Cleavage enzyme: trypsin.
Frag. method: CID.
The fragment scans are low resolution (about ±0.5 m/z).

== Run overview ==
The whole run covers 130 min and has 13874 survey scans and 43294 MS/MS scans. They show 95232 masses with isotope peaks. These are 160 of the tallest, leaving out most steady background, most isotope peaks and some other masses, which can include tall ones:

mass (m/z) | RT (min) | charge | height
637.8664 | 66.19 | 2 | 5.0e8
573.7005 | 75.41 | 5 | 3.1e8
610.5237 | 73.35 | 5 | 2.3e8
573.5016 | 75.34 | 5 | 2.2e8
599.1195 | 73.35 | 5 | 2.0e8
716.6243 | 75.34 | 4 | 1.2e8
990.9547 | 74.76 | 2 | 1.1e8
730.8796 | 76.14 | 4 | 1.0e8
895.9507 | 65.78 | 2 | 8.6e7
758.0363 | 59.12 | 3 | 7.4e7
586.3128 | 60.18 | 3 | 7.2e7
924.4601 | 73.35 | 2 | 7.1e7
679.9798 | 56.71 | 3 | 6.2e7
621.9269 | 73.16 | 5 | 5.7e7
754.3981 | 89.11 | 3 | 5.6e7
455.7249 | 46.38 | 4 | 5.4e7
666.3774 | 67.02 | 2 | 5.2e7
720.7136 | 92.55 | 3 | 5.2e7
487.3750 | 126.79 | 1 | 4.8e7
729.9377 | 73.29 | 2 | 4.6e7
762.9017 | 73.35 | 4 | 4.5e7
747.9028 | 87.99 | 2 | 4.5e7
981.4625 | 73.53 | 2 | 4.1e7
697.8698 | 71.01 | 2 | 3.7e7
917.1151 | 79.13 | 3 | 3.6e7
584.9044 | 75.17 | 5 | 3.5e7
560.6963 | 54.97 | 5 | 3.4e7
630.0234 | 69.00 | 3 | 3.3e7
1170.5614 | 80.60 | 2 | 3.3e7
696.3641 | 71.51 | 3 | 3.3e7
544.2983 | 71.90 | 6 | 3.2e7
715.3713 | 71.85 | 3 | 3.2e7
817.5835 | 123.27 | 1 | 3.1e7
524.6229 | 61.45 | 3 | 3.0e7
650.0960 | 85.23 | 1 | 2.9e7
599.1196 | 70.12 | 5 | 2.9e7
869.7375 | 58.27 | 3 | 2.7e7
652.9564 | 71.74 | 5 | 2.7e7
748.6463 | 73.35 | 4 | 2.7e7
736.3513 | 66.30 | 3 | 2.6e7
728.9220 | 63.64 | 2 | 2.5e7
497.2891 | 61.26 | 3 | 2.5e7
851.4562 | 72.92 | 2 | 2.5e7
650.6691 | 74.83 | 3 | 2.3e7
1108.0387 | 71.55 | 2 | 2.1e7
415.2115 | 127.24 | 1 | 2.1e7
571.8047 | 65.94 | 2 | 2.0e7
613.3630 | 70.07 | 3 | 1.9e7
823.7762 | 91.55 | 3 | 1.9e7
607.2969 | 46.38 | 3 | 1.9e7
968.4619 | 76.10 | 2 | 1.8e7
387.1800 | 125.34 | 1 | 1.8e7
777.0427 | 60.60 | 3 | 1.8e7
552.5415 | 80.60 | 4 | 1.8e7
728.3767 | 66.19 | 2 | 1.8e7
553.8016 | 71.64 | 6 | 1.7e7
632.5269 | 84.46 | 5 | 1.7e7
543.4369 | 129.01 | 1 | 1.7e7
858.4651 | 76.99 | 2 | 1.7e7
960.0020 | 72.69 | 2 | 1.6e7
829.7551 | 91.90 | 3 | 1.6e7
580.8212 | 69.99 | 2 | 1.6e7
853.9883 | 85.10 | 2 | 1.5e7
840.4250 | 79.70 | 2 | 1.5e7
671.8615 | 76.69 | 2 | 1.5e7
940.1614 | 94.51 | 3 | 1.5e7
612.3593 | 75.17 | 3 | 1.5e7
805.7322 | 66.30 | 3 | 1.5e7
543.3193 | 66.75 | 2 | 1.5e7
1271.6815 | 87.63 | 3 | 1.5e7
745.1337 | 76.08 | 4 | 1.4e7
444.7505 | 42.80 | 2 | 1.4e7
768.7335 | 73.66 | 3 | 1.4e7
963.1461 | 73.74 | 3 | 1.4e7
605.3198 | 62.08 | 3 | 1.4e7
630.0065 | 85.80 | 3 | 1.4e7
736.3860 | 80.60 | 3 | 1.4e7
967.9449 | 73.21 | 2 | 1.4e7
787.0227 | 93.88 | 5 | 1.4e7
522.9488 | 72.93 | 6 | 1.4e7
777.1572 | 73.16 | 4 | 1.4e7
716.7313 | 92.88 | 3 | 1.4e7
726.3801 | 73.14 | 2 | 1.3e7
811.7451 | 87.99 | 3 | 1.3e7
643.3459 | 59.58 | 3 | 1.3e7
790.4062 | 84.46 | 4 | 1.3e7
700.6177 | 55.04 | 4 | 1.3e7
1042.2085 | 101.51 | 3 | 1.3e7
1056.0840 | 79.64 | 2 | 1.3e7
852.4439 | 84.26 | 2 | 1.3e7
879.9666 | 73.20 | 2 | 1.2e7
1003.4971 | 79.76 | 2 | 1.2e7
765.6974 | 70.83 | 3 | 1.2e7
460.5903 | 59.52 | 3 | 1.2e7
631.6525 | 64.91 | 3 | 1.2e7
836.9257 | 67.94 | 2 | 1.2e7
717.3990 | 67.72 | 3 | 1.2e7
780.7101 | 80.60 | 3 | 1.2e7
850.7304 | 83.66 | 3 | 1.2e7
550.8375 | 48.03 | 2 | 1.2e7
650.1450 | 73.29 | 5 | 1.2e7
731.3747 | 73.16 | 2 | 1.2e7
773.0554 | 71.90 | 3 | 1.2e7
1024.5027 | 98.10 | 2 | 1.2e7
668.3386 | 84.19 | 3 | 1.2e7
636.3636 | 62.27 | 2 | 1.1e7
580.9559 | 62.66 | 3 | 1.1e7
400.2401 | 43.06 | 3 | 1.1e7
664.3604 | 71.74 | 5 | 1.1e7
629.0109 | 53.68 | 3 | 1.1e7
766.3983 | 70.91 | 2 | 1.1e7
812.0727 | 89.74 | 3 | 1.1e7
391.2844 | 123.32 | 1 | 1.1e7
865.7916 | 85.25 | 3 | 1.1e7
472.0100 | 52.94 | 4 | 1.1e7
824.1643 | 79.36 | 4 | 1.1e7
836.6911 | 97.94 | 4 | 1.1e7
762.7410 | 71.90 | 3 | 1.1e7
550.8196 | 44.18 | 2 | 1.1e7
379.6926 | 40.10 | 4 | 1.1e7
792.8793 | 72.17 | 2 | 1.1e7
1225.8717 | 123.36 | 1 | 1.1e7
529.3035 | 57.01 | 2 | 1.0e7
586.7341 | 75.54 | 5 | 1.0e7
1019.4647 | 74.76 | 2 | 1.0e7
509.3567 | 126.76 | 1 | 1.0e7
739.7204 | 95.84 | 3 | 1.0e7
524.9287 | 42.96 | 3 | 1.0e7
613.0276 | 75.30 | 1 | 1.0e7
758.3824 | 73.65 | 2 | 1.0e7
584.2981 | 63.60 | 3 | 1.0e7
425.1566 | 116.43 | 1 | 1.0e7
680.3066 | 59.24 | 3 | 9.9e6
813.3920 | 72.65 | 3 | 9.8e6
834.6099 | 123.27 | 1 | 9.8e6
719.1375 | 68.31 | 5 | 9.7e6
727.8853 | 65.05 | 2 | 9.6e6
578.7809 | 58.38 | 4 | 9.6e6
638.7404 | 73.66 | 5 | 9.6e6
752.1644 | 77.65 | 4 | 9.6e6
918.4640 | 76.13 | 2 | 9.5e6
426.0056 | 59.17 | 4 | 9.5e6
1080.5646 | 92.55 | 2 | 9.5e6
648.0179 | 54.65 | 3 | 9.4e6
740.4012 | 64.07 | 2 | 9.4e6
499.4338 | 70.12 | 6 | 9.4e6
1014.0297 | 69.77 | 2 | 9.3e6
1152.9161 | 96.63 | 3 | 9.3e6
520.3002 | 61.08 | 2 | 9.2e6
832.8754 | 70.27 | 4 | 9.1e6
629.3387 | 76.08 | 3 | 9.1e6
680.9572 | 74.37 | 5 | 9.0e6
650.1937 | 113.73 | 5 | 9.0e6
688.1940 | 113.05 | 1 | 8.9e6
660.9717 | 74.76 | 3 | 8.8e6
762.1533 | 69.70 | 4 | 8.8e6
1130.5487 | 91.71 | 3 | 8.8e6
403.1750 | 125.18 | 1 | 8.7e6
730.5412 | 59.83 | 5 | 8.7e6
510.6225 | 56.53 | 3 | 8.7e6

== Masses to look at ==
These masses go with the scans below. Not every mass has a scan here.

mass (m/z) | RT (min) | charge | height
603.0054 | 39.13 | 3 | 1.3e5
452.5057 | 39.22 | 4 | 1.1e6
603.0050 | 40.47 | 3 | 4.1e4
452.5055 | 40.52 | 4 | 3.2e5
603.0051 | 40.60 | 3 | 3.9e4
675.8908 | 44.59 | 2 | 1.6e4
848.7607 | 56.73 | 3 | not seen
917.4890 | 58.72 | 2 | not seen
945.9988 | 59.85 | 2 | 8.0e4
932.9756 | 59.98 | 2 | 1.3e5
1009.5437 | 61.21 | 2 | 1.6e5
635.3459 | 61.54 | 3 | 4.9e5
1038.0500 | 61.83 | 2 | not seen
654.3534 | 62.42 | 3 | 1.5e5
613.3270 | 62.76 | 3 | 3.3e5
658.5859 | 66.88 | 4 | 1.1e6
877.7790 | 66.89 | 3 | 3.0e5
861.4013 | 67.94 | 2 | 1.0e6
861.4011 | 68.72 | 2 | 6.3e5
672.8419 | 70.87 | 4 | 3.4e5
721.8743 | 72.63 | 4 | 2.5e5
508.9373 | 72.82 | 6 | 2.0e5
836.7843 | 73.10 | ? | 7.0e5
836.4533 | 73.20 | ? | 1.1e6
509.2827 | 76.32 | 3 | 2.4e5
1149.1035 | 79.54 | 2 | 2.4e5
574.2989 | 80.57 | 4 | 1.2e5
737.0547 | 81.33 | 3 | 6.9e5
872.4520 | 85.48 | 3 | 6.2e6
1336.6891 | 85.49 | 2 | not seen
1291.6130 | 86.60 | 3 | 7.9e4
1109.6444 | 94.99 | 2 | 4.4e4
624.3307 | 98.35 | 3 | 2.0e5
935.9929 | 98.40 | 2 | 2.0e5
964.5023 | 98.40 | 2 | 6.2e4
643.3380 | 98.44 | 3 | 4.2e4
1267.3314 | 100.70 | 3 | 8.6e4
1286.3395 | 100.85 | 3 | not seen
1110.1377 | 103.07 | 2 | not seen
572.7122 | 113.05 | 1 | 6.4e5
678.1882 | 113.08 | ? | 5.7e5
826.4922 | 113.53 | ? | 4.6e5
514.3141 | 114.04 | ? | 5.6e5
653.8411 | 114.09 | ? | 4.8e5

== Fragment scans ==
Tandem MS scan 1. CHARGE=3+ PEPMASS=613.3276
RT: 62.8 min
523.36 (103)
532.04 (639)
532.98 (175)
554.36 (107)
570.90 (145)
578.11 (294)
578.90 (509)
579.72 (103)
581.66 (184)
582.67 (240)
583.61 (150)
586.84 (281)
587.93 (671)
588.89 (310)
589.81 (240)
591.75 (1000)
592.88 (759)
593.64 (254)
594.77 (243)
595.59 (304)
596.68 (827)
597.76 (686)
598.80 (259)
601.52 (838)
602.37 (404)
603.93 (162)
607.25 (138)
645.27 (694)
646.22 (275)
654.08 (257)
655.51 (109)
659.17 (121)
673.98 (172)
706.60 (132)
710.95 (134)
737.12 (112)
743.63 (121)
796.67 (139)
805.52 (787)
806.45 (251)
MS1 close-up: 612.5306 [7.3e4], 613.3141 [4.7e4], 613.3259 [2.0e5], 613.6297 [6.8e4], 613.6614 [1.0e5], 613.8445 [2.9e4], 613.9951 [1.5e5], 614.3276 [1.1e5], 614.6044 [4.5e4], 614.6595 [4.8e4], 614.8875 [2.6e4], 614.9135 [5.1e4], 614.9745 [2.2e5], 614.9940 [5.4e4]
Sequence: unknown

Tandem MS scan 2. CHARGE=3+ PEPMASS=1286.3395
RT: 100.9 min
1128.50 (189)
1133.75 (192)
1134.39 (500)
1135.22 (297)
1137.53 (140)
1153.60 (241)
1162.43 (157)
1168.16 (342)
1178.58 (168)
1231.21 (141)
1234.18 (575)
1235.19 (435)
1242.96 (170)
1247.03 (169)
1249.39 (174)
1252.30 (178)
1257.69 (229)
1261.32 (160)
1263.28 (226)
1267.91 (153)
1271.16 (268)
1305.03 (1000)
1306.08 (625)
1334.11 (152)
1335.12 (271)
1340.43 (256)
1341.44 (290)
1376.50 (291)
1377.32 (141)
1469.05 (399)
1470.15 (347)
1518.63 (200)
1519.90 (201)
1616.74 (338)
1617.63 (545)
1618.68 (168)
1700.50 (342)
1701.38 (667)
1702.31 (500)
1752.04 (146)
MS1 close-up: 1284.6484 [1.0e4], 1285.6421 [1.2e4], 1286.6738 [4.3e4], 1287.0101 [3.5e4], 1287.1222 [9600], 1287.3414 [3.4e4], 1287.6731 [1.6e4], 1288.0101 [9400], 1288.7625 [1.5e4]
Sequence: no confident match

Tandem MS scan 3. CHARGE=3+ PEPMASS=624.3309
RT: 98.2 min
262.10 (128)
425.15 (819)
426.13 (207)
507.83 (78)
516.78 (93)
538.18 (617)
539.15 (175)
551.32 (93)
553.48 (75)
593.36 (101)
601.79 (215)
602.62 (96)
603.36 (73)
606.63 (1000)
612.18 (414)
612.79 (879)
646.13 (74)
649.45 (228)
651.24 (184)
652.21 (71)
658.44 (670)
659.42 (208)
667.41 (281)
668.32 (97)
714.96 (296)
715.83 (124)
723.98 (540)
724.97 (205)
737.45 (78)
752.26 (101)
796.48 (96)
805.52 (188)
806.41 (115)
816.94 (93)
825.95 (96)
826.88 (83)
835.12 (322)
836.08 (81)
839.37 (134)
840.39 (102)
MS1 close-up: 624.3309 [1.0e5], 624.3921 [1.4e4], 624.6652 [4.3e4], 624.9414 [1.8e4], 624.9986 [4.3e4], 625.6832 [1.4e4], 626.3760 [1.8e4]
Sequence: AMTTGAIAAMLSTILYSR [0.90]
What each peak is: 262.10: y(2), 425.15: y(3), 426.13: y(3) 13C, 507.83: b(11)-H2O²⁺, 516.78: b(11)²⁺, 538.18: y(4), 539.15: y(4) 13C, 551.32: b(12)-H2O²⁺, 601.79: b(13)-H2O²⁺, 646.13: b(7), 651.24: y(5), 652.21: y(5) 13C, 658.44: b(14)-H2O²⁺, 667.41: b(14)²⁺, 714.96: b(15)-H2O²⁺, 723.98: b(15)²⁺, 752.26: y(6), 796.48: b(16)-H2O²⁺, 805.52: b(16)²⁺, 835.12: y(16)²⁺, 839.37: y(7)

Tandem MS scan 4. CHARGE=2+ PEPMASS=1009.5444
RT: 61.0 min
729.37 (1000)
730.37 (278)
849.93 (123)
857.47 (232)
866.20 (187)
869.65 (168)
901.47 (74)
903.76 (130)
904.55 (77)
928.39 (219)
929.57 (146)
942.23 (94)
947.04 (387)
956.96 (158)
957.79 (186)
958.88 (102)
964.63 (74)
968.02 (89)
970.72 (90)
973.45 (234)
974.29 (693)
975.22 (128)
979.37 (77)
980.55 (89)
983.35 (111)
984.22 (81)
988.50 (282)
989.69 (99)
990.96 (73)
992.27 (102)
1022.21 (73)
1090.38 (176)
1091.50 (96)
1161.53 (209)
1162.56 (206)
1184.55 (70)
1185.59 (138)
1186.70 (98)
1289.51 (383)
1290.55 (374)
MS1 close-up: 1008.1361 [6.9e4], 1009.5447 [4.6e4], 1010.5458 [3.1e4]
Sequence: AYAVILTTGEAAQPSADVLK [0.90]
What each peak is: 729.37: y(7), 730.37: y(7) 13C, 857.47: y(8), 928.39: y(9), 929.57: y(9) 13C, 974.29: y(19)²⁺, 1090.38: b(11), 1091.50: b(11) 13C, 1161.53: b(12), 1185.59: y(12), 1186.70: y(12) 13C, 1289.51: b(13), 1290.55: b(13) 13C

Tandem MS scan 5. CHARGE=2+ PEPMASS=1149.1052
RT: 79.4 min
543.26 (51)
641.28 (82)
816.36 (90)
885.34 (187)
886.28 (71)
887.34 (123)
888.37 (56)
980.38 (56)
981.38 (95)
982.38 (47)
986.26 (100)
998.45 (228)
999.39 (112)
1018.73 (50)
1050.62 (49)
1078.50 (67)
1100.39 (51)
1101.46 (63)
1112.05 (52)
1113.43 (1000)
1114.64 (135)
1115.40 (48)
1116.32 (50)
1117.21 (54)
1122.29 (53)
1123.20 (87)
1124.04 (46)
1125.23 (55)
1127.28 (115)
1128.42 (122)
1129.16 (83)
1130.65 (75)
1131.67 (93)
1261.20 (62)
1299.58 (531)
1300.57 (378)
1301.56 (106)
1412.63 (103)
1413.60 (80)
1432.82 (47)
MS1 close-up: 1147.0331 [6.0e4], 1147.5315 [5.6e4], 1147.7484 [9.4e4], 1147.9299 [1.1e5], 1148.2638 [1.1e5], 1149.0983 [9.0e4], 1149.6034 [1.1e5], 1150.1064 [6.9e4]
Sequence: [Carbamidomethyl]-TALINADELPTDVASGEALLAR [0.30] / other [0.70]
What each peak is: 543.26: y(5), 641.28: b(6), 816.36: y(8), 885.34: b(8), 886.28: b(8) 13C, 887.34: y(9), 888.37: y(9) 13C, 980.38: b(9)-H2O, 981.38: b(9)-NH3, 982.38: b(9)-NH3 13C, 998.45: b(9), 999.39: b(9) 13C, 1078.50: b(10)-NH3, 1101.46: y(11), 1299.58: y(13), 1300.57: y(13) 13C, 1412.63: y(14), 1413.60: y(14) 13C

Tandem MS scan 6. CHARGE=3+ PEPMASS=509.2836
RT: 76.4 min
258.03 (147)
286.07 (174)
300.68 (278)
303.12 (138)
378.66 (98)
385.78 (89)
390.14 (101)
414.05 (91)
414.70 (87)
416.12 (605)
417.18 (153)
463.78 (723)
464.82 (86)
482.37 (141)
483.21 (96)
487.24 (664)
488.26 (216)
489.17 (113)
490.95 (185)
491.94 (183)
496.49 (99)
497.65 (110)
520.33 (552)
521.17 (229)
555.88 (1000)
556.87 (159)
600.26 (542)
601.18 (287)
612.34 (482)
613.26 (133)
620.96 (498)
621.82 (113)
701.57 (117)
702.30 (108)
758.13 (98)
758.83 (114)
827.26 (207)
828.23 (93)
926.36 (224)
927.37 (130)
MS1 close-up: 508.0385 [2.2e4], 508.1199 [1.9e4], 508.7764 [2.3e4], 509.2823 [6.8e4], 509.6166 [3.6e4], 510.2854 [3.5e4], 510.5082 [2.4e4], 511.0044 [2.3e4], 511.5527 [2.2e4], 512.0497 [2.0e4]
Sequence: D[Carbamidomethyl]LGQDLAGVIAIQR [0.25] / DLGQD[Carbamidomethyl]LAGVIAIQR [0.25] / [Carbamidomethyl]-DLGQDLAGVIAIQR [0.20] / other [0.30]
These differ only in where the modification sits.
What each peak is for the leading candidate: 258.03: a(2), 286.07: b(2), 300.68: y(5)²⁺, 303.12: y(2), 378.66: y(7)²⁺, 385.78: b(7)²⁺, 414.05: b(8)²⁺ or y(8)²⁺, 416.12: y(3), 417.18: y(3) 13C, 463.78: b(9)²⁺, 487.24: y(4), 488.26: y(4) 13C, 520.33: b(10)²⁺, 555.88: b(11)²⁺, 600.26: y(5), 601.18: y(5) 13C, 612.34: b(12)²⁺, 620.96: y(12)²⁺, 827.26: b(8), 828.23: b(8) 13C, 926.36: b(9), 927.37: b(9) 13C

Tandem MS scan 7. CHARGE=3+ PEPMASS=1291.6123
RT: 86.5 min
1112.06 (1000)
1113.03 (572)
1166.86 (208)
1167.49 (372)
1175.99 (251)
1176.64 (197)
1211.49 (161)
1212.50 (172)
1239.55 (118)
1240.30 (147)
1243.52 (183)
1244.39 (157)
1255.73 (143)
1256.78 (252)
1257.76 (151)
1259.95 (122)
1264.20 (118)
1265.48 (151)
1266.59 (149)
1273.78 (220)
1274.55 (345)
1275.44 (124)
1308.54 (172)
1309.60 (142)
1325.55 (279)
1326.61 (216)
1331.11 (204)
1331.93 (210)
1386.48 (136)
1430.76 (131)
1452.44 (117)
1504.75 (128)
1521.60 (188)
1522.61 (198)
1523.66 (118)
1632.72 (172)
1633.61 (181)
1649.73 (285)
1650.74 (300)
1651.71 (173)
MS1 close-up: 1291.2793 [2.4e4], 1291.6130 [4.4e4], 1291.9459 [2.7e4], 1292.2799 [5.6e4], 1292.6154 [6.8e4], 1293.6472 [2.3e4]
Sequence: ELETVRELLENPVQPINDM[Oxidation]SYFGC[Carbamidomethyl]LDSVMENSK [0.50] / QLETVRELLENPVQPINDM[Oxidation]SYFGC[Carbamidomethyl]LDSVMENSK isolated at M+1 [0.35] / ELETVRELLENPVQPINDMSYFGC[Carbamidomethyl]LDSVM[Oxidation]ENSK [0.05]
What each peak is for the leading candidate: 1112.06: y(19)²⁺, 1175.99: y(20)²⁺, 1212.50: b(10), 1239.55: y(11), 1274.55: y(22)²⁺, 1308.54: b(11)-H2O or b(22)-H2O²⁺, 1331.11: y(23)²⁺, 1386.48: y(12), 1452.44: y(25)²⁺, 1504.75: b(13)-H2O, 1522.61: b(13), 1523.66: b(13) 13C, 1632.72: b(14)-H2O, 1633.61: b(14)-H2O 13C

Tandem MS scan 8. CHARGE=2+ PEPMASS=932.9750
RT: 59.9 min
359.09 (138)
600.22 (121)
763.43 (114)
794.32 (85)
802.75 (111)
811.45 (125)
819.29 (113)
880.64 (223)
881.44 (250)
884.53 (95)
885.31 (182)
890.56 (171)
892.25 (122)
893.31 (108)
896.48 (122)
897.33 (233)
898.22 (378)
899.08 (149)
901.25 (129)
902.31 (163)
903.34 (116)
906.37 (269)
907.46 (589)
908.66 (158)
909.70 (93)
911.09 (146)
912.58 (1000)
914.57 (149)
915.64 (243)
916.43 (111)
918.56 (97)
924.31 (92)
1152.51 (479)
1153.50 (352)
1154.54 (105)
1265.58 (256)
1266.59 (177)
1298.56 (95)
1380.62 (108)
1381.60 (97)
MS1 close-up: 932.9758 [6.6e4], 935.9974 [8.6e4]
Sequence: NEQLDLPYEYLKPSR [0.99]
What each peak is: 359.09: y(3), 600.22: y(5) or b(5), 763.43: y(6), 811.45: y(13)²⁺, 892.25: y(7), 1152.51: y(9), 1153.50: y(9) 13C, 1265.58: y(10) or b(10), 1380.62: y(11), 1381.60: y(11) 13C

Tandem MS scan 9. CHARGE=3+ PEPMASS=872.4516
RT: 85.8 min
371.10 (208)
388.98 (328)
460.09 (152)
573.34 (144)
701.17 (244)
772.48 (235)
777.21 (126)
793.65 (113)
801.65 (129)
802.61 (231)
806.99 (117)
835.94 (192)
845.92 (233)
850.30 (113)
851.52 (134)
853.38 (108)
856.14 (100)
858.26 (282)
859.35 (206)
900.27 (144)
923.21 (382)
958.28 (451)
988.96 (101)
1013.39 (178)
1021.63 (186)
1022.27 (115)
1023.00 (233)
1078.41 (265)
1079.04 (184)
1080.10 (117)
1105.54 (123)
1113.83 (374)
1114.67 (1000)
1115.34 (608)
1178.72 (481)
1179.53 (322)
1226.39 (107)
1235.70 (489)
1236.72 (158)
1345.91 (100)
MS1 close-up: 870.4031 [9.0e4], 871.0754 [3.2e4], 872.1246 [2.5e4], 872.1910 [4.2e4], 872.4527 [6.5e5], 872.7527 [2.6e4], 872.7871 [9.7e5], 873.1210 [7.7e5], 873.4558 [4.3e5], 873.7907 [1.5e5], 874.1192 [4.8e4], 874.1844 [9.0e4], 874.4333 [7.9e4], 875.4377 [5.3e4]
Sequence: KLEGDSTDLSDQIAELQAQIAELK [0.90]
What each peak is: 371.10: b(3), 388.98: y(3), 460.09: y(4), 573.34: y(5), 701.17: y(6), 772.48: y(7), 801.65: b(15)²⁺, 858.26: b(16)²⁺, 900.27: y(8), 958.28: b(18)²⁺, 1013.39: y(9), 1021.63: b(19)²⁺, 1078.41: b(20)²⁺, 1113.83: b(21)²⁺, 1178.72: b(22)²⁺

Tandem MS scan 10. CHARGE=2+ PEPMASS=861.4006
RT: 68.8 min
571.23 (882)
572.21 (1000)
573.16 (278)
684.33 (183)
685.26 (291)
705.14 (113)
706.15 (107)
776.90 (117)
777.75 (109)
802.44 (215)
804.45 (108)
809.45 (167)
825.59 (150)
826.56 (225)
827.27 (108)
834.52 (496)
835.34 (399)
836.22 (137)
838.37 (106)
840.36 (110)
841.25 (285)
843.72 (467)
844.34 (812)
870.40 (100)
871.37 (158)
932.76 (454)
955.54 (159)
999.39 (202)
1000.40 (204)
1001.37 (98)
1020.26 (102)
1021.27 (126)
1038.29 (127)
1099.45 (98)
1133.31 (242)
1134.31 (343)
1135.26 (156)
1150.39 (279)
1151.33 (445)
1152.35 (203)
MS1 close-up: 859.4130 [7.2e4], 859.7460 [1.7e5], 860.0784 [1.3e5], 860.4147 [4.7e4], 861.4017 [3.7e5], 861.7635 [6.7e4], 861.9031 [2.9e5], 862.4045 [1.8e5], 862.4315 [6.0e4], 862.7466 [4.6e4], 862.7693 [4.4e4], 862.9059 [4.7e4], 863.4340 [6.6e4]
Sequence: NSN[Deamidated]C[Carbamidomethyl]FVEWIPNNVK [0.70] / N[Deamidated]SNC[Carbamidomethyl]FVEWIPNNVK [0.10] / other [0.20]
These differ only in where the modification sits.
What each peak is for the leading candidate: 571.23: y(5), 684.33: y(6), 705.14: b(6)-H2O, 804.45: y(13)²⁺, 870.40: y(7), 999.39: y(8), 1020.26: b(8)-H2O, 1021.27: b(8)-NH3, 1038.29: b(8), 1133.31: b(9)-H2O, 1151.33: b(9), 1152.35: b(9) 13C

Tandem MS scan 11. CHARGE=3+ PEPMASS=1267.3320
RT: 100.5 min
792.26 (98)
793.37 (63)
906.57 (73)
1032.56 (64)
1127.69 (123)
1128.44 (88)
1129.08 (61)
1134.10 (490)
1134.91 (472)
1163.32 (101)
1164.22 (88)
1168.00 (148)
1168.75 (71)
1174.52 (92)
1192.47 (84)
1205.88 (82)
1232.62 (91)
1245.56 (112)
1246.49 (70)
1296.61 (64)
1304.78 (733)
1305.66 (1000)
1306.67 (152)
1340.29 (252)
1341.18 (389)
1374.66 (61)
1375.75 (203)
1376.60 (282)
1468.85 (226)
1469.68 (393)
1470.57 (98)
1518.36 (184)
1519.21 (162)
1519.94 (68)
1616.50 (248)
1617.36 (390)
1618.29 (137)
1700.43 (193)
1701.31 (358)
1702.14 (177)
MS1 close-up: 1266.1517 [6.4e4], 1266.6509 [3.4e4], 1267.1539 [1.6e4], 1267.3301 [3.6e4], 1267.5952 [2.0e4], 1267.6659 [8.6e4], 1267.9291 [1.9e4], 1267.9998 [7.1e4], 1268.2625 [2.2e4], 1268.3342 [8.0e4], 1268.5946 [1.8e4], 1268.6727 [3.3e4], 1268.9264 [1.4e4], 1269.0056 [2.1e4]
Sequence: VSLTPAPVVWAAPGEAPPELLC[Carbamidomethyl]LASHFFPAEGLEVK [0.90]
What each peak is: 1032.56: b(10)-H2O, 1127.69: y(20)²⁺, 1129.08: b(22)²⁺, 1134.10: y(32)³⁺, 1163.32: y(21)²⁺, 1168.00: y(33)³⁺, 1174.52: b(12)-H2O, 1192.47: b(12), 1304.78: y(24)²⁺, 1340.29: y(25)²⁺, 1375.75: y(26)²⁺, 1468.85: y(27)²⁺, 1518.36: y(28)²⁺, 1616.50: y(30)²⁺, 1700.43: y(32)²⁺

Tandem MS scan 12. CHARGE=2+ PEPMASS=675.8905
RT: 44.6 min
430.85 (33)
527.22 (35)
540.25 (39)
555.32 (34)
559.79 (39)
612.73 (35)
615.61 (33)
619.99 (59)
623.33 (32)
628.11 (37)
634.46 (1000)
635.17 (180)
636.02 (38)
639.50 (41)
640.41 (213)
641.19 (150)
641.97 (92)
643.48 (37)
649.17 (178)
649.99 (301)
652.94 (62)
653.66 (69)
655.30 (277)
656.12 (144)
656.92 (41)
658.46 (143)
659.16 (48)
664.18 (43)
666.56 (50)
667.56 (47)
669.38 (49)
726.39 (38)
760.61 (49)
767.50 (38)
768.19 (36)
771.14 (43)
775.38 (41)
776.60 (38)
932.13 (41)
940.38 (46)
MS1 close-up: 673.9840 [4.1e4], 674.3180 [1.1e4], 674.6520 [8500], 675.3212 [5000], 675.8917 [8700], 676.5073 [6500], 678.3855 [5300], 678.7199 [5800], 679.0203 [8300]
Sequence: LAILGIH[Carbamidomethyl]NEVSK [0.20] / [Carbamidomethyl]-LAILGIHNEVSK [0.15] / other [0.65]
These differ only in where the modification sits.
What each peak is for the leading candidate: 775.38: b(7), 940.38: y(8)

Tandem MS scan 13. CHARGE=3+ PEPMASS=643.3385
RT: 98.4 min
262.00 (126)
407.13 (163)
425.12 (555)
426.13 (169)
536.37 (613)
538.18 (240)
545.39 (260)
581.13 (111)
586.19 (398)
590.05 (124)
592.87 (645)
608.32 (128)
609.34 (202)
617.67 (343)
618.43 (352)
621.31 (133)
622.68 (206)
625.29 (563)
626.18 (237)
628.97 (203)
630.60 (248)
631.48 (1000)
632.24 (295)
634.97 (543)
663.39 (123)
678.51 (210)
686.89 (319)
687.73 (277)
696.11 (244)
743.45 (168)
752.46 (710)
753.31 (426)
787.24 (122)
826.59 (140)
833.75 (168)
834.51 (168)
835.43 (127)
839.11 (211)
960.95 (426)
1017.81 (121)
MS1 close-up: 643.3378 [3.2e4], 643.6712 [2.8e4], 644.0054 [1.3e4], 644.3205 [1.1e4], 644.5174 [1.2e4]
Sequence: [Carbamidomethyl]-AMTTGAIAAMLSTILYSR [0.35] / other [0.65]
What each peak is: 262.00: y(2), 407.13: y(3)-H2O, 425.12: y(3), 426.13: y(3) 13C, 536.37: b(11)-H2O²⁺, 538.18: y(4), 545.39: b(11)²⁺, 590.05: b(6), 686.89: b(14)-H2O²⁺, 696.11: b(14)²⁺, 743.45: b(15)-H2O²⁺, 752.46: y(6) or b(15)²⁺, 833.75: b(16)²⁺

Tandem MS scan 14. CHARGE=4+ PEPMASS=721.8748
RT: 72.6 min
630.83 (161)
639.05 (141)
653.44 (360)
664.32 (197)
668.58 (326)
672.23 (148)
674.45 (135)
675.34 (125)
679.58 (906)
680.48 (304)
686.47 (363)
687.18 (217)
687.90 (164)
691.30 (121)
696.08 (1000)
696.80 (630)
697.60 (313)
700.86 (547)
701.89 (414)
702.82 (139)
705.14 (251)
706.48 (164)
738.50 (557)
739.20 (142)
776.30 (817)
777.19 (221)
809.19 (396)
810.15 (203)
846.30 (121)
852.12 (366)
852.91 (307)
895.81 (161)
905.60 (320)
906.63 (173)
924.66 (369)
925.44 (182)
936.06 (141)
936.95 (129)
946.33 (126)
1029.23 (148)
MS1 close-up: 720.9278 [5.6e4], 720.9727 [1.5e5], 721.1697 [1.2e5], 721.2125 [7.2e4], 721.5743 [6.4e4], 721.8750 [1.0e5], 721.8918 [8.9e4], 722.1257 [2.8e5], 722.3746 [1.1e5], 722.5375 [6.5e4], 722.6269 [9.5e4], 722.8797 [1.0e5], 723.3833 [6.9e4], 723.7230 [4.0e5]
Sequence: LGC[Carbamidomethyl]EVLGVSVDSQFTH[Carbamidomethyl]LAWINTPRK [0.30] / LGC[Carbamidomethyl]EVLGVSVD[Carbamidomethyl]SQFTHLAWINTPRK [0.10] / other [0.60]
These differ only in where the modification sits.
What each peak is for the leading candidate: 672.23: b(6), 686.47: y(17)³⁺, 738.50: y(19)³⁺, 776.30: y(20)³⁺, 905.60: y(23)³⁺, 924.66: y(24)³⁺, 936.06: y(15)²⁺, 1029.23: y(17)²⁺

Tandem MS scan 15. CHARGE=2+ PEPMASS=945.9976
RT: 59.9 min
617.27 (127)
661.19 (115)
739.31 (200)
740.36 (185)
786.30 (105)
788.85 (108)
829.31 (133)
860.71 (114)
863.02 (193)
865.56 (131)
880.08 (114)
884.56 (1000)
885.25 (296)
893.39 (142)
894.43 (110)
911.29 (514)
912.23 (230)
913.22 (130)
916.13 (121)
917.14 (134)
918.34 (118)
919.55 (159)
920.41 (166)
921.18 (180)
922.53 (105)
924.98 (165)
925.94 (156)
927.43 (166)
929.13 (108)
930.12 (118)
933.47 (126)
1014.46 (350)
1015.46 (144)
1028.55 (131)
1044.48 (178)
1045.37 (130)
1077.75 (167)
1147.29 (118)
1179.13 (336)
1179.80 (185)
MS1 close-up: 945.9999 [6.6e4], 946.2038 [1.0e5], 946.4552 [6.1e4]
Sequence: [Carbamidomethyl]-VYVGNASVAQDITQLQK [0.40] / other [0.60]
What each peak is: 617.27: y(5), 661.19: b(6), 1028.55: b(10)-H2O, 1044.48: y(9), 1045.37: y(9) 13C

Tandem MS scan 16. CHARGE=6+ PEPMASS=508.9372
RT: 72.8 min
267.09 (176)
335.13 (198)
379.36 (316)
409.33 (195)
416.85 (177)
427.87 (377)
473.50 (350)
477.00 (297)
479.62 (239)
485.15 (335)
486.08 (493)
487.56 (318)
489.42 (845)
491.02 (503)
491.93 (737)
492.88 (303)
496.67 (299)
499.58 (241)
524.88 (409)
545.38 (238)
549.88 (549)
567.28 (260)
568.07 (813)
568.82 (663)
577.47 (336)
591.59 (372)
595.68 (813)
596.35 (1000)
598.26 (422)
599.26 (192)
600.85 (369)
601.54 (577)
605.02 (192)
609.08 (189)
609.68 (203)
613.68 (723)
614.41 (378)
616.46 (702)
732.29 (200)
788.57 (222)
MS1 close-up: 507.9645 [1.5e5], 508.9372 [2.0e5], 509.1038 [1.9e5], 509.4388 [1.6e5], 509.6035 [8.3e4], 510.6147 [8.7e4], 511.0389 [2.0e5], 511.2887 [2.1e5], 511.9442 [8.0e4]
Sequence: KVADALANAAGHLDDLPGALSALSDLH[Carbamidomethyl]AHK [0.10] / KVADALANAAGHLDDLPGALSALSDLHAH[Carbamidomethyl]K [0.10] / KVADALANAAGHLDDLPGALSALSD[Carbamidomethyl]LHAHK [0.05] / other [0.75]
These differ only in where the modification sits.
What each peak is for the leading candidate: 267.09: y(2)-NH3, 335.13: b(7)²⁺, 427.87: b(9)²⁺, 485.15: b(5), 491.93: b(11)²⁺, 577.47: b(18)³⁺, 598.26: b(6), 599.26: b(6) 13C, 788.57: b(16)²⁺

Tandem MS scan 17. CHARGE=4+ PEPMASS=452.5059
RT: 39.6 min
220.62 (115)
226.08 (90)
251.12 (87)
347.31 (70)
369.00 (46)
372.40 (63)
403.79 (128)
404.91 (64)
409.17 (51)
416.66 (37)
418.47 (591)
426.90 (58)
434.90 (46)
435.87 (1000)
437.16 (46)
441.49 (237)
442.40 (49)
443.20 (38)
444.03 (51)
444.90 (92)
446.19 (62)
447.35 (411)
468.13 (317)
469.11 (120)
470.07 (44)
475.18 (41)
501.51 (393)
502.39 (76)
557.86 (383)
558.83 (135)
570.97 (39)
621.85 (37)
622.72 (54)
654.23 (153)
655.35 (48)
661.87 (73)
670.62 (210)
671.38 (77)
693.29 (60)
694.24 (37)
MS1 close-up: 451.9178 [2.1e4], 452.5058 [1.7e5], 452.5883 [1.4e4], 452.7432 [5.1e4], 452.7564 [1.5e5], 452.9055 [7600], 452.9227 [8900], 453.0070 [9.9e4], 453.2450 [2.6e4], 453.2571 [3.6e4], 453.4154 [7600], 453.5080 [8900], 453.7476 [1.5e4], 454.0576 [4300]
Sequence: HC[Carbamidomethyl]AVPQLIATLKN[Deamidated]GRK [0.85] / other [0.15]
What each peak is: 369.00: b(3), 403.79: b(7)²⁺, 435.87: y(8)-H2O²⁺, 444.90: y(8)²⁺, 447.35: y(12)³⁺, 468.13: b(4), 469.11: b(4) 13C, 475.18: y(4), 501.51: y(9)²⁺, 557.86: y(10)²⁺, 621.85: y(11)²⁺, 670.62: y(12)²⁺, 693.29: b(6)

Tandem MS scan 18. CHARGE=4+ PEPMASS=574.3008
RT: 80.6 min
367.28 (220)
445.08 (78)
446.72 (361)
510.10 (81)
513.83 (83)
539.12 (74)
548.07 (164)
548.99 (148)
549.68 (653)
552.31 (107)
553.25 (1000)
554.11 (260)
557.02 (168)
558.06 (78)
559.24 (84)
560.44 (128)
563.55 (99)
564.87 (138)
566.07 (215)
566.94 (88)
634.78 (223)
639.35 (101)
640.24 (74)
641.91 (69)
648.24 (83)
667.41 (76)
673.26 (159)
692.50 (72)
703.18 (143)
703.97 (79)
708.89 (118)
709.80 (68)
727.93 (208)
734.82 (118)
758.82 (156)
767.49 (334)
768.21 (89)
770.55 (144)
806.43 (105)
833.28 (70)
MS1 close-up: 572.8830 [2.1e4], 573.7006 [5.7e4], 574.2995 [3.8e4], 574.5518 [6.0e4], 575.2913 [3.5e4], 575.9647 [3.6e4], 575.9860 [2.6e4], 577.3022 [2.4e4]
Sequence: LGLHQVLQELREIENEDMK [0.99]
What each peak is: 510.10: b(9)²⁺, 549.68: y(13)³⁺, 648.24: b(6), 673.26: b(17)³⁺, 708.89: b(12)²⁺ or y(17)³⁺, 727.93: y(18)³⁺, 767.49: y(12)²⁺

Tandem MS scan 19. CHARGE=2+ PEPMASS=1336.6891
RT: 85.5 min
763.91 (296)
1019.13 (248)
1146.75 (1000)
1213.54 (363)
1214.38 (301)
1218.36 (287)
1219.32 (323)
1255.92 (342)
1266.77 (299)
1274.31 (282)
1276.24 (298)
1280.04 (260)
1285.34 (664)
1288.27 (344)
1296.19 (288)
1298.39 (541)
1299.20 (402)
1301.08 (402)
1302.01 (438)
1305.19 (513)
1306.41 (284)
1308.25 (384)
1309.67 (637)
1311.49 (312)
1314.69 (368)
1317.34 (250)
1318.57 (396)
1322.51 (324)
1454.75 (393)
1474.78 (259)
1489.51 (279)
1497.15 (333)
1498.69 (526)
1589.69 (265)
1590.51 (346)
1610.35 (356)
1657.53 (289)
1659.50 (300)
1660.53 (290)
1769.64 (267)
Sequence: no peptide assigned

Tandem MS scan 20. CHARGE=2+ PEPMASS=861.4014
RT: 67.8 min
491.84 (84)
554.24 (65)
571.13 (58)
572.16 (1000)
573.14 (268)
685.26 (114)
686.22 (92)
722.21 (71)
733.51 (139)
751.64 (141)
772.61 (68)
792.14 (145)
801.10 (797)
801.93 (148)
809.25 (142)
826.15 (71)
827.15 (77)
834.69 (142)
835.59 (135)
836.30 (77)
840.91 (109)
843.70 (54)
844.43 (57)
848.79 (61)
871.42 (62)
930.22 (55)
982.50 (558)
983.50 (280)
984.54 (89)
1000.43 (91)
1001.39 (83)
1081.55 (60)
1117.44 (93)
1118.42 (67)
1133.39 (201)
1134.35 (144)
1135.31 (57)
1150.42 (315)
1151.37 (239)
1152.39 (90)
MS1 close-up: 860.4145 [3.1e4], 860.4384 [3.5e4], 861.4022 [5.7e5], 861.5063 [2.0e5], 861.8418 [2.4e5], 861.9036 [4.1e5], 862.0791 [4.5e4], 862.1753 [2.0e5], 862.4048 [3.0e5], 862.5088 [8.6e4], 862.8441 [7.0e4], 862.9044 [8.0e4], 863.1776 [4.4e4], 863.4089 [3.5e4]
Sequence: NSNC[Carbamidomethyl]FVEWIPN[Deamidated]NVK [0.35] / NSNC[Carbamidomethyl]FVEWIPNN[Deamidated]VK [0.35] / other [0.30]
These differ only in where the modification sits.
What each peak is for the leading candidate: 491.84: y(8)-H2O²⁺, 554.24: y(5)-H2O, 572.16: y(5), 573.14: y(5) 13C, 685.26: y(6), 722.21: b(6), 871.42: y(7), 1000.43: y(8), 1081.55: y(9)-H2O, 1133.39: b(9)-NH3, 1134.35: b(9)-NH3 13C, 1150.42: b(9), 1151.37: b(9) 13C

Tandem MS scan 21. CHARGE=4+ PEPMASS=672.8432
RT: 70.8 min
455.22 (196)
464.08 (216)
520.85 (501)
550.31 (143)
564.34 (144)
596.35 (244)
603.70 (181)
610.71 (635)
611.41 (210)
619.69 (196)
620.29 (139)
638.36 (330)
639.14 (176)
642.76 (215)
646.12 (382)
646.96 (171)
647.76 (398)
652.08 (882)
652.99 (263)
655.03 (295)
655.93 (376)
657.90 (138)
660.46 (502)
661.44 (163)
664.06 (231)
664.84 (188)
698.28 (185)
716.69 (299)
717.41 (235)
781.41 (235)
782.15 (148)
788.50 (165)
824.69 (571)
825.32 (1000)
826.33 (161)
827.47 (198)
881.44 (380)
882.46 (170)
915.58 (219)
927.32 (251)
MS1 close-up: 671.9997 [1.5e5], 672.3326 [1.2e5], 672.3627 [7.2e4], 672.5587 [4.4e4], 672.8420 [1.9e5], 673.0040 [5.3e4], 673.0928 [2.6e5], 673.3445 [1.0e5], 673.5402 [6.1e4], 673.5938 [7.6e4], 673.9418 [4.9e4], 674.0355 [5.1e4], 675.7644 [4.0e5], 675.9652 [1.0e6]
Sequence: [Carbamidomethyl]-IRELETQISELQEDLESERASR [0.20] / IRELE[Carbamidomethyl]TQISELQEDLESERASR [0.05] / IRE[Carbamidomethyl]LETQISELQEDLESERASR [0.05] / other [0.70]
These differ only in where the modification sits.
What each peak is for the leading candidate: 520.85: b(8)²⁺, 564.34: b(9)²⁺, 596.35: y(10)²⁺, 660.46: y(11)²⁺, 698.28: b(5), 781.41: y(13)²⁺ or b(6)-H2O, 825.32: y(14)²⁺, 881.44: y(15)²⁺

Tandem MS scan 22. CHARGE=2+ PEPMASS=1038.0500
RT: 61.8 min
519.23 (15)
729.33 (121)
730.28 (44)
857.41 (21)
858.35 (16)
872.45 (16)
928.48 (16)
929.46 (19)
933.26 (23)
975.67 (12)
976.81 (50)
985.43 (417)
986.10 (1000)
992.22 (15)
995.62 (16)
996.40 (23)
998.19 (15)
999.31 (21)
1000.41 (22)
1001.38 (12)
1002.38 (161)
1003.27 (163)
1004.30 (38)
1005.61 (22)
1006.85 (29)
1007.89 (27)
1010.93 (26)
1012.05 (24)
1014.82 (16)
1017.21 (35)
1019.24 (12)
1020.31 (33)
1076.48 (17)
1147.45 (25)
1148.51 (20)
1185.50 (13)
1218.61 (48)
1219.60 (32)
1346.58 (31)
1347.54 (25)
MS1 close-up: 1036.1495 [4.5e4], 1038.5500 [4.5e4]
Sequence: [Carbamidomethyl]-AYAVILTTGEAAQPSADVLK [0.30] / other [0.70]
What each peak is: 729.33: y(7), 730.28: y(7) 13C, 857.41: y(8), 872.45: b(8)-H2O, 929.46: b(9)-H2O, 1076.48: b(10), 1147.45: b(11), 1148.51: b(11) 13C, 1218.61: b(12), 1219.60: b(12) 13C, 1346.58: b(13), 1347.54: b(13) 13C

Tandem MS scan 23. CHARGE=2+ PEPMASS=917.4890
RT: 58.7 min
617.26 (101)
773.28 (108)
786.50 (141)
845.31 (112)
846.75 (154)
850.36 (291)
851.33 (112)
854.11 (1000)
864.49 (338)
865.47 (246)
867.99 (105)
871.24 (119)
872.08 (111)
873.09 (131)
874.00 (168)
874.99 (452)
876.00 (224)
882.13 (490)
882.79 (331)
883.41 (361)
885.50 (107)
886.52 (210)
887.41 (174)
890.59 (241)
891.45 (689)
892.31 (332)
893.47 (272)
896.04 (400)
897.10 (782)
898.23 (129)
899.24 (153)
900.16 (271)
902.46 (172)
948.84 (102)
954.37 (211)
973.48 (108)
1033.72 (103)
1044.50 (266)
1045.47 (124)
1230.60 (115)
Sequence: VYVGNASVAQDITQLQK [0.90]
What each peak is: 617.26: y(5), 786.50: y(15)²⁺, 845.31: y(7), 867.99: y(16)²⁺, 973.48: y(8), 1044.50: y(9), 1045.47: y(9) 13C, 1230.60: y(11)

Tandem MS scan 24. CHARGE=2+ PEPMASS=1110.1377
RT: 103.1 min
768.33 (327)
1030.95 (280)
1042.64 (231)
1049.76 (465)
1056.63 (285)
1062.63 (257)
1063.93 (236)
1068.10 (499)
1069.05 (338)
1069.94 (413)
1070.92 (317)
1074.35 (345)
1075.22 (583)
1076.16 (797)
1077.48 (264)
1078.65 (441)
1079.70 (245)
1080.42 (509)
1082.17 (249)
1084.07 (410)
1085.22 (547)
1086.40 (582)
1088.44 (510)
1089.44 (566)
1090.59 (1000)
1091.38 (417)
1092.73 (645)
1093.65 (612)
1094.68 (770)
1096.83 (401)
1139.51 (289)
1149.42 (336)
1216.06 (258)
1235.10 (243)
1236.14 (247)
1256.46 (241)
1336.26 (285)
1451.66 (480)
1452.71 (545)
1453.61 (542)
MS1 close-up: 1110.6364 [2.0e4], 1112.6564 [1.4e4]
Sequence: no reliable match

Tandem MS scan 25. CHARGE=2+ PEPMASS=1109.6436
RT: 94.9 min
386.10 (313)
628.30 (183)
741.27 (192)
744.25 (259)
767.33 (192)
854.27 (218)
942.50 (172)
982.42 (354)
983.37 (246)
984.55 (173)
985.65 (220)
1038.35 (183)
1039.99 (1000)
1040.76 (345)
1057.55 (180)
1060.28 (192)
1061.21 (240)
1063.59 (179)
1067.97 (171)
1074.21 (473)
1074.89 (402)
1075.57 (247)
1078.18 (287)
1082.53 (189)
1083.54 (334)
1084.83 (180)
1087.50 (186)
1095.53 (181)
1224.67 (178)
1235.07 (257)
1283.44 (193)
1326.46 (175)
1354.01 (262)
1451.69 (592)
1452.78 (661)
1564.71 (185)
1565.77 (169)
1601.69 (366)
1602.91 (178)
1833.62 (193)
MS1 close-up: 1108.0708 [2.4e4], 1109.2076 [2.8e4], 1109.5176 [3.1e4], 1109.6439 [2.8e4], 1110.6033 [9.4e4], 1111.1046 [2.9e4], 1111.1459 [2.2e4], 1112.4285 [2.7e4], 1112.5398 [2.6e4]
Sequence: NGQLIQLPVAEIVVGDIAQIK [0.90]
What each peak is: 628.30: y(12)²⁺, 744.25: y(7), 767.33: b(7), 942.50: y(9), 1451.69: y(14), 1452.78: y(14) 13C, 1564.71: y(15), 1565.77: y(15) 13C

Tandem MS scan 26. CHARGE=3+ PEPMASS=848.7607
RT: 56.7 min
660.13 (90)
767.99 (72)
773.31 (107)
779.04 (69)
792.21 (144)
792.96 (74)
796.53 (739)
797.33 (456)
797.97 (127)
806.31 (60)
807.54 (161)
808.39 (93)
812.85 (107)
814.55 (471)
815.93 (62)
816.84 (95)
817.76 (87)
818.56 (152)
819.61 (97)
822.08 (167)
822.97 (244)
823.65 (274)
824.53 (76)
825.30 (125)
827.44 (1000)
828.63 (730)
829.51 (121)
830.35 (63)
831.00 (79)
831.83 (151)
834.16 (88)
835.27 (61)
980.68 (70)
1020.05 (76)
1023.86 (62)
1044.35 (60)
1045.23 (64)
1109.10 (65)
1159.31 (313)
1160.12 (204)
Sequence: [Carbamidomethyl]-AVTEQGHELSNEERNLLSVAYK [0.35] / other [0.65]
What each peak is: 660.13: b(17)³⁺, 773.31: y(20)³⁺, 806.31: y(21)³⁺, 818.56: y(14)²⁺, 1044.35: y(18)²⁺, 1159.31: y(20)²⁺

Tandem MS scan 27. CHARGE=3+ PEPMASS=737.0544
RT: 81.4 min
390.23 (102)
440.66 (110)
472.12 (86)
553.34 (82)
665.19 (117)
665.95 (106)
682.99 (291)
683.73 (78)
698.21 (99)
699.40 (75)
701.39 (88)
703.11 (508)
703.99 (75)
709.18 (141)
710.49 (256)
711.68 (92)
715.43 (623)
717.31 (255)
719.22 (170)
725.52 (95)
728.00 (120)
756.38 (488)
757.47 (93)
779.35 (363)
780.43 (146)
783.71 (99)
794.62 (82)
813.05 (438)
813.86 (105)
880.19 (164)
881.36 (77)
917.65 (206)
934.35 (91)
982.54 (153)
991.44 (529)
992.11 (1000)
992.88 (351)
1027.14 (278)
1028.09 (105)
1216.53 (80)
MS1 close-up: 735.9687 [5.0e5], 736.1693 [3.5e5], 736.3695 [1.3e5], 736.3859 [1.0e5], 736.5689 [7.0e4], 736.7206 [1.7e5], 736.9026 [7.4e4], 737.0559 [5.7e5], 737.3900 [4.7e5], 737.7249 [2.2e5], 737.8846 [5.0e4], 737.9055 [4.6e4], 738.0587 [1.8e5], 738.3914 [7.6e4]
Sequence: [Carbamidomethyl]-VADELLFEELLTPEGAHIR [0.70] / other [0.30]
What each peak is: 390.23: y(7)²⁺, 440.66: y(8)²⁺, 472.12: b(4), 553.34: y(5), 682.99: y(12)²⁺, 698.21: b(6), 756.38: y(13)²⁺, 779.35: y(7), 780.43: y(7) 13C, 813.05: y(14)²⁺, 934.35: y(16)²⁺, 982.54: y(17)-H2O²⁺, 991.44: y(17)²⁺, 1027.14: y(18)²⁺, 1216.53: b(10)

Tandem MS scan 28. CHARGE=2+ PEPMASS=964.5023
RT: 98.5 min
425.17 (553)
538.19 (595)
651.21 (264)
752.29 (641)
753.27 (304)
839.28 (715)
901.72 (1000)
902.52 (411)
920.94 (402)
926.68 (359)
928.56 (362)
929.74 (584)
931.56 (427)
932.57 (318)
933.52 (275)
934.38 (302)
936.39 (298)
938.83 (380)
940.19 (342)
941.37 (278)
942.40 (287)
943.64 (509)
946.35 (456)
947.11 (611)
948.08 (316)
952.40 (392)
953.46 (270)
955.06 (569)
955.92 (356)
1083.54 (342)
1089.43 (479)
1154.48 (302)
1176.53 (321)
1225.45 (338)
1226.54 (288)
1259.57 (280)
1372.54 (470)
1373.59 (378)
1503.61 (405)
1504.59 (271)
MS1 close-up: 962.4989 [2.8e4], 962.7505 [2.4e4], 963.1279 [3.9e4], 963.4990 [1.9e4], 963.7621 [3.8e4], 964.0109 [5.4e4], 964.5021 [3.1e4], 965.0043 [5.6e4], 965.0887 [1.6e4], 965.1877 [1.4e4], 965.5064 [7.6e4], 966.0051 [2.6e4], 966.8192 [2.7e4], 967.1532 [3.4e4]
Compared with scan 3, this peptide measures about 57.02 Da heavier. The peaks in common include scan 3's y(3), y(4), y(5), y(6) and y(7).
Sequence: [Carbamidomethyl]-AMTTGAIAAMLSTILYSR [0.70] / other [0.30]
What each peak is: 425.17: y(3), 538.19: y(4), 651.21: y(5), 752.29: y(6), 753.27: y(6) 13C, 839.28: y(7), 952.40: y(8), 953.46: y(8) 13C, 955.06: precursor-H2O²⁺, 1083.54: y(9), 1089.43: b(11), 1154.48: y(10), 1176.53: b(12), 1225.45: y(11), 1226.54: y(11) 13C, 1259.57: b(13)-H2O, 1372.54: b(14)-H2O, 1373.59: b(14)-H2O 13C, 1503.61: b(15), 1504.59: b(15) 13C

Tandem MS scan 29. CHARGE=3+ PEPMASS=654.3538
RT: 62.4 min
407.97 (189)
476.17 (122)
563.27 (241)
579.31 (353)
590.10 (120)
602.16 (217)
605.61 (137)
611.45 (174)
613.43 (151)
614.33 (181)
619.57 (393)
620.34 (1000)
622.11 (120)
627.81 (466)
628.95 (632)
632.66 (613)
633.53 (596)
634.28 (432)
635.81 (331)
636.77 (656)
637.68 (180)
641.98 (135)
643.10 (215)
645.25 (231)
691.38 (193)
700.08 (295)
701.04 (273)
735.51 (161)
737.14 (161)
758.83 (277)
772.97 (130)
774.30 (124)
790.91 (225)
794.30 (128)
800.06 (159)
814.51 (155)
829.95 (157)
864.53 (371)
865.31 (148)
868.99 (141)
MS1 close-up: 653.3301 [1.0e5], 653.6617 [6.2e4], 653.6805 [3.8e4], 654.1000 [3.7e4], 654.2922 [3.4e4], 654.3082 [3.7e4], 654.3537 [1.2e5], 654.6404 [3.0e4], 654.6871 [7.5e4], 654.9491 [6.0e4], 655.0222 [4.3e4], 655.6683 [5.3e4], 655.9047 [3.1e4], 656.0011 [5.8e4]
Sequence: [Carbamidomethyl]-RPTAAFISQQLQSLESK [0.70] / other [0.30]
What each peak is: 407.97: b(7)²⁺, 476.17: y(4), 563.27: y(5), 579.31: b(10)²⁺, 635.81: b(11)²⁺, 691.38: y(6), 700.08: b(12)²⁺, 800.06: b(14)²⁺, 814.51: b(7), 864.53: b(15)²⁺

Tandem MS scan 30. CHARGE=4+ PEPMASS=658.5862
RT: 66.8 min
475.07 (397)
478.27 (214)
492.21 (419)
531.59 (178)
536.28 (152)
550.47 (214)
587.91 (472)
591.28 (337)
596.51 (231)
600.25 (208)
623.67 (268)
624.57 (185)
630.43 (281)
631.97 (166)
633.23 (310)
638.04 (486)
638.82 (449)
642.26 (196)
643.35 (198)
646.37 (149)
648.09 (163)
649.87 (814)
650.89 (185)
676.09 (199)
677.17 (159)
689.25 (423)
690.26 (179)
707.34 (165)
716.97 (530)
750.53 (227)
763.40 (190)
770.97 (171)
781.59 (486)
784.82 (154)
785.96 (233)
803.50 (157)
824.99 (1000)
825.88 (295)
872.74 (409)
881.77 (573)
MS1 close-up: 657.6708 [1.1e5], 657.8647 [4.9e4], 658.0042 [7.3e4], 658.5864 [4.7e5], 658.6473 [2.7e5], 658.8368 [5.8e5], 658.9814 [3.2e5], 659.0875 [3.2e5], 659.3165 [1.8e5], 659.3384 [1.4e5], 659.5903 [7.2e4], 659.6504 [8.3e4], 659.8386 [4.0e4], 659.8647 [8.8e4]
Sequence: IRELETQISELQEDLESERASR [0.90]
What each peak is: 492.21: b(8)²⁺, 550.47: y(14)³⁺, 596.51: y(10)²⁺, 600.25: y(5)-H2O or b(10)²⁺, 716.97: y(12)²⁺, 781.59: y(13)²⁺, 824.99: y(14)²⁺, 881.77: y(15)²⁺

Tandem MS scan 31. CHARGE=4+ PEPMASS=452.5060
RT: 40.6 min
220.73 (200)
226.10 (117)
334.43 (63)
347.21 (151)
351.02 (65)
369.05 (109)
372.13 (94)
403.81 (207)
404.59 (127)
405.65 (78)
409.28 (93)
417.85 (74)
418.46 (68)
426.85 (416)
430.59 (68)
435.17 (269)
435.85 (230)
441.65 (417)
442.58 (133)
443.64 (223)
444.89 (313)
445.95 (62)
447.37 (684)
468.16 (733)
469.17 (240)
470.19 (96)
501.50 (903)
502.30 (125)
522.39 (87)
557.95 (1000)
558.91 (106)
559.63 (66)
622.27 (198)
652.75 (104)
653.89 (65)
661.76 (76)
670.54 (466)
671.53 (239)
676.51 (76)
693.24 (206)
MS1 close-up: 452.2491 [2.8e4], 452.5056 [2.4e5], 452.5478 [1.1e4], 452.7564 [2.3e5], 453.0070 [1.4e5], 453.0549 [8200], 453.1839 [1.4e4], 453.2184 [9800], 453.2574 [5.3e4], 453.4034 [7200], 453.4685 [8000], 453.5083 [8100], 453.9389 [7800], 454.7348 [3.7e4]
The same precursor as scan 17. The peaks in common include that scan's b(6), b(7)²⁺, y(8)²⁺, y(9)²⁺, y(10)²⁺, y(11)²⁺, y(12)²⁺ and y(12)³⁺.
Sequence: HC[Carbamidomethyl]AVPQLIATLKN[Deamidated]GRK [0.85] / other [0.15]
What each peak is: 347.21: b(6)²⁺, 351.02: b(3)-H2O, 369.05: b(3), 403.81: b(7)²⁺, 444.89: y(8)²⁺, 447.37: y(12)³⁺, 468.16: b(4), 469.17: b(4) 13C, 501.50: y(9)²⁺, 557.95: y(10)²⁺, 622.27: y(11)²⁺, 670.54: y(12)²⁺, 693.24: b(6)

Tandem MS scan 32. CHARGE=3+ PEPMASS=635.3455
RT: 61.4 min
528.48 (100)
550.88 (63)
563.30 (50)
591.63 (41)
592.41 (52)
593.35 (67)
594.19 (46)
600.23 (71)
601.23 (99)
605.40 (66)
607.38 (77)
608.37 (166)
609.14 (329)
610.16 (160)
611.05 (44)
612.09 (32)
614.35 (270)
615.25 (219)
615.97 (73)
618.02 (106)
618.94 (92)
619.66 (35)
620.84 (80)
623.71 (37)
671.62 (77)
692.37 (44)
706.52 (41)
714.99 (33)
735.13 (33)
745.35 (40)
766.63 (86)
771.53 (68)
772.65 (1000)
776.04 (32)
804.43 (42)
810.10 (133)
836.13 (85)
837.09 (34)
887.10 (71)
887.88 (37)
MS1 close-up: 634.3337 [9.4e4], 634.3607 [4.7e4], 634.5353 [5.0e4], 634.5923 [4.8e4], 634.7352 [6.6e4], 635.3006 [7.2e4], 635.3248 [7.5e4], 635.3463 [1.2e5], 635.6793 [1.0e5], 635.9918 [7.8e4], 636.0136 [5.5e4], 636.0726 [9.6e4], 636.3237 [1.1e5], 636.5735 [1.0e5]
Sequence: RPTAAFISQQLQSLESK [0.90]
What each peak is: 563.30: y(5), 766.63: y(14)-H2O²⁺, 804.43: y(7), 836.13: b(15)²⁺

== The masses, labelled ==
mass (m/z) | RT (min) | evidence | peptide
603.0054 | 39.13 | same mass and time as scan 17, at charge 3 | HC[Carbamidomethyl]AVPQLIATLKN[Deamidated]GRK
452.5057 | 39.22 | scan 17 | HC[Carbamidomethyl]AVPQLIATLKN[Deamidated]GRK
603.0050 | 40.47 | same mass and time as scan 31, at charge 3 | HC[Carbamidomethyl]AVPQLIATLKN[Deamidated]GRK
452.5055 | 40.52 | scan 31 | HC[Carbamidomethyl]AVPQLIATLKN[Deamidated]GRK
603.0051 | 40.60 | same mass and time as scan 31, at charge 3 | HC[Carbamidomethyl]AVPQLIATLKN[Deamidated]GRK
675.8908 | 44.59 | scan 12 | LAILGIH[Carbamidomethyl]NEVSK (only a guess)
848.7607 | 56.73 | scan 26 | [Carbamidomethyl]-AVTEQGHELSNEERNLLSVAYK (only a guess)
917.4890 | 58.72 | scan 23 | VYVGNASVAQDITQLQK
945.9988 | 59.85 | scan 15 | [Carbamidomethyl]-VYVGNASVAQDITQLQK (only a guess)
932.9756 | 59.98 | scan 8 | NEQLDLPYEYLKPSR
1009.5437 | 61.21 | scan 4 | AYAVILTTGEAAQPSADVLK
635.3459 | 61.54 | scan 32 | RPTAAFISQQLQSLESK
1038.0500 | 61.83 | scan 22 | [Carbamidomethyl]-AYAVILTTGEAAQPSADVLK (only a guess)
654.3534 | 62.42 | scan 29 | [Carbamidomethyl]-RPTAAFISQQLQSLESK (uncertain)
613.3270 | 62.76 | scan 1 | unknown
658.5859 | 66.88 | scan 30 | IRELETQISELQEDLESERASR
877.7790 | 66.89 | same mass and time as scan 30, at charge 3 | IRELETQISELQEDLESERASR
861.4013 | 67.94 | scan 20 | NSNC[Carbamidomethyl]FVEWIPN[Deamidated]NVK (only a guess)
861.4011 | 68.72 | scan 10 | NSN[Deamidated]C[Carbamidomethyl]FVEWIPNNVK (uncertain)
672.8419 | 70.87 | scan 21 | [Carbamidomethyl]-IRELETQISELQEDLESERASR (only a guess)
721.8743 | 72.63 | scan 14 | LGC[Carbamidomethyl]EVLGVSVDSQFTH[Carbamidomethyl]LAWINTPRK (only a guess)
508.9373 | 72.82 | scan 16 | KVADALANAAGHLDDLPGALSALSDLH[Carbamidomethyl]AHK (only a guess)
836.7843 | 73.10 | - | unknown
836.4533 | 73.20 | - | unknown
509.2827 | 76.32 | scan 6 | D[Carbamidomethyl]LGQDLAGVIAIQR (only a guess)
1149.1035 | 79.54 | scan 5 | [Carbamidomethyl]-TALINADELPTDVASGEALLAR (only a guess)
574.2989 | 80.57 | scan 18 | LGLHQVLQELREIENEDMK
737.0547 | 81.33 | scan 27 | [Carbamidomethyl]-VADELLFEELLTPEGAHIR (uncertain)
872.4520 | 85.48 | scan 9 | KLEGDSTDLSDQIAELQAQIAELK
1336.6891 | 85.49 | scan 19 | unknown
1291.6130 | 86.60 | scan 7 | ELETVRELLENPVQPINDM[Oxidation]SYFGC[Carbamidomethyl]LDSVMENSK (only a guess)
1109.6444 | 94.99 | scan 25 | NGQLIQLPVAEIVVGDIAQIK
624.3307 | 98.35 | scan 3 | AMTTGAIAAMLSTILYSR
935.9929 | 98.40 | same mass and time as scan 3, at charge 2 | AMTTGAIAAMLSTILYSR
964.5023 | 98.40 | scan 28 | [Carbamidomethyl]-AMTTGAIAAMLSTILYSR (uncertain)
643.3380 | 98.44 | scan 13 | [Carbamidomethyl]-AMTTGAIAAMLSTILYSR (only a guess)
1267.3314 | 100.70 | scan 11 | VSLTPAPVVWAAPGEAPPELLC[Carbamidomethyl]LASHFFPAEGLEVK
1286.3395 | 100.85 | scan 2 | unknown
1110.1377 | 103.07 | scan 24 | unknown
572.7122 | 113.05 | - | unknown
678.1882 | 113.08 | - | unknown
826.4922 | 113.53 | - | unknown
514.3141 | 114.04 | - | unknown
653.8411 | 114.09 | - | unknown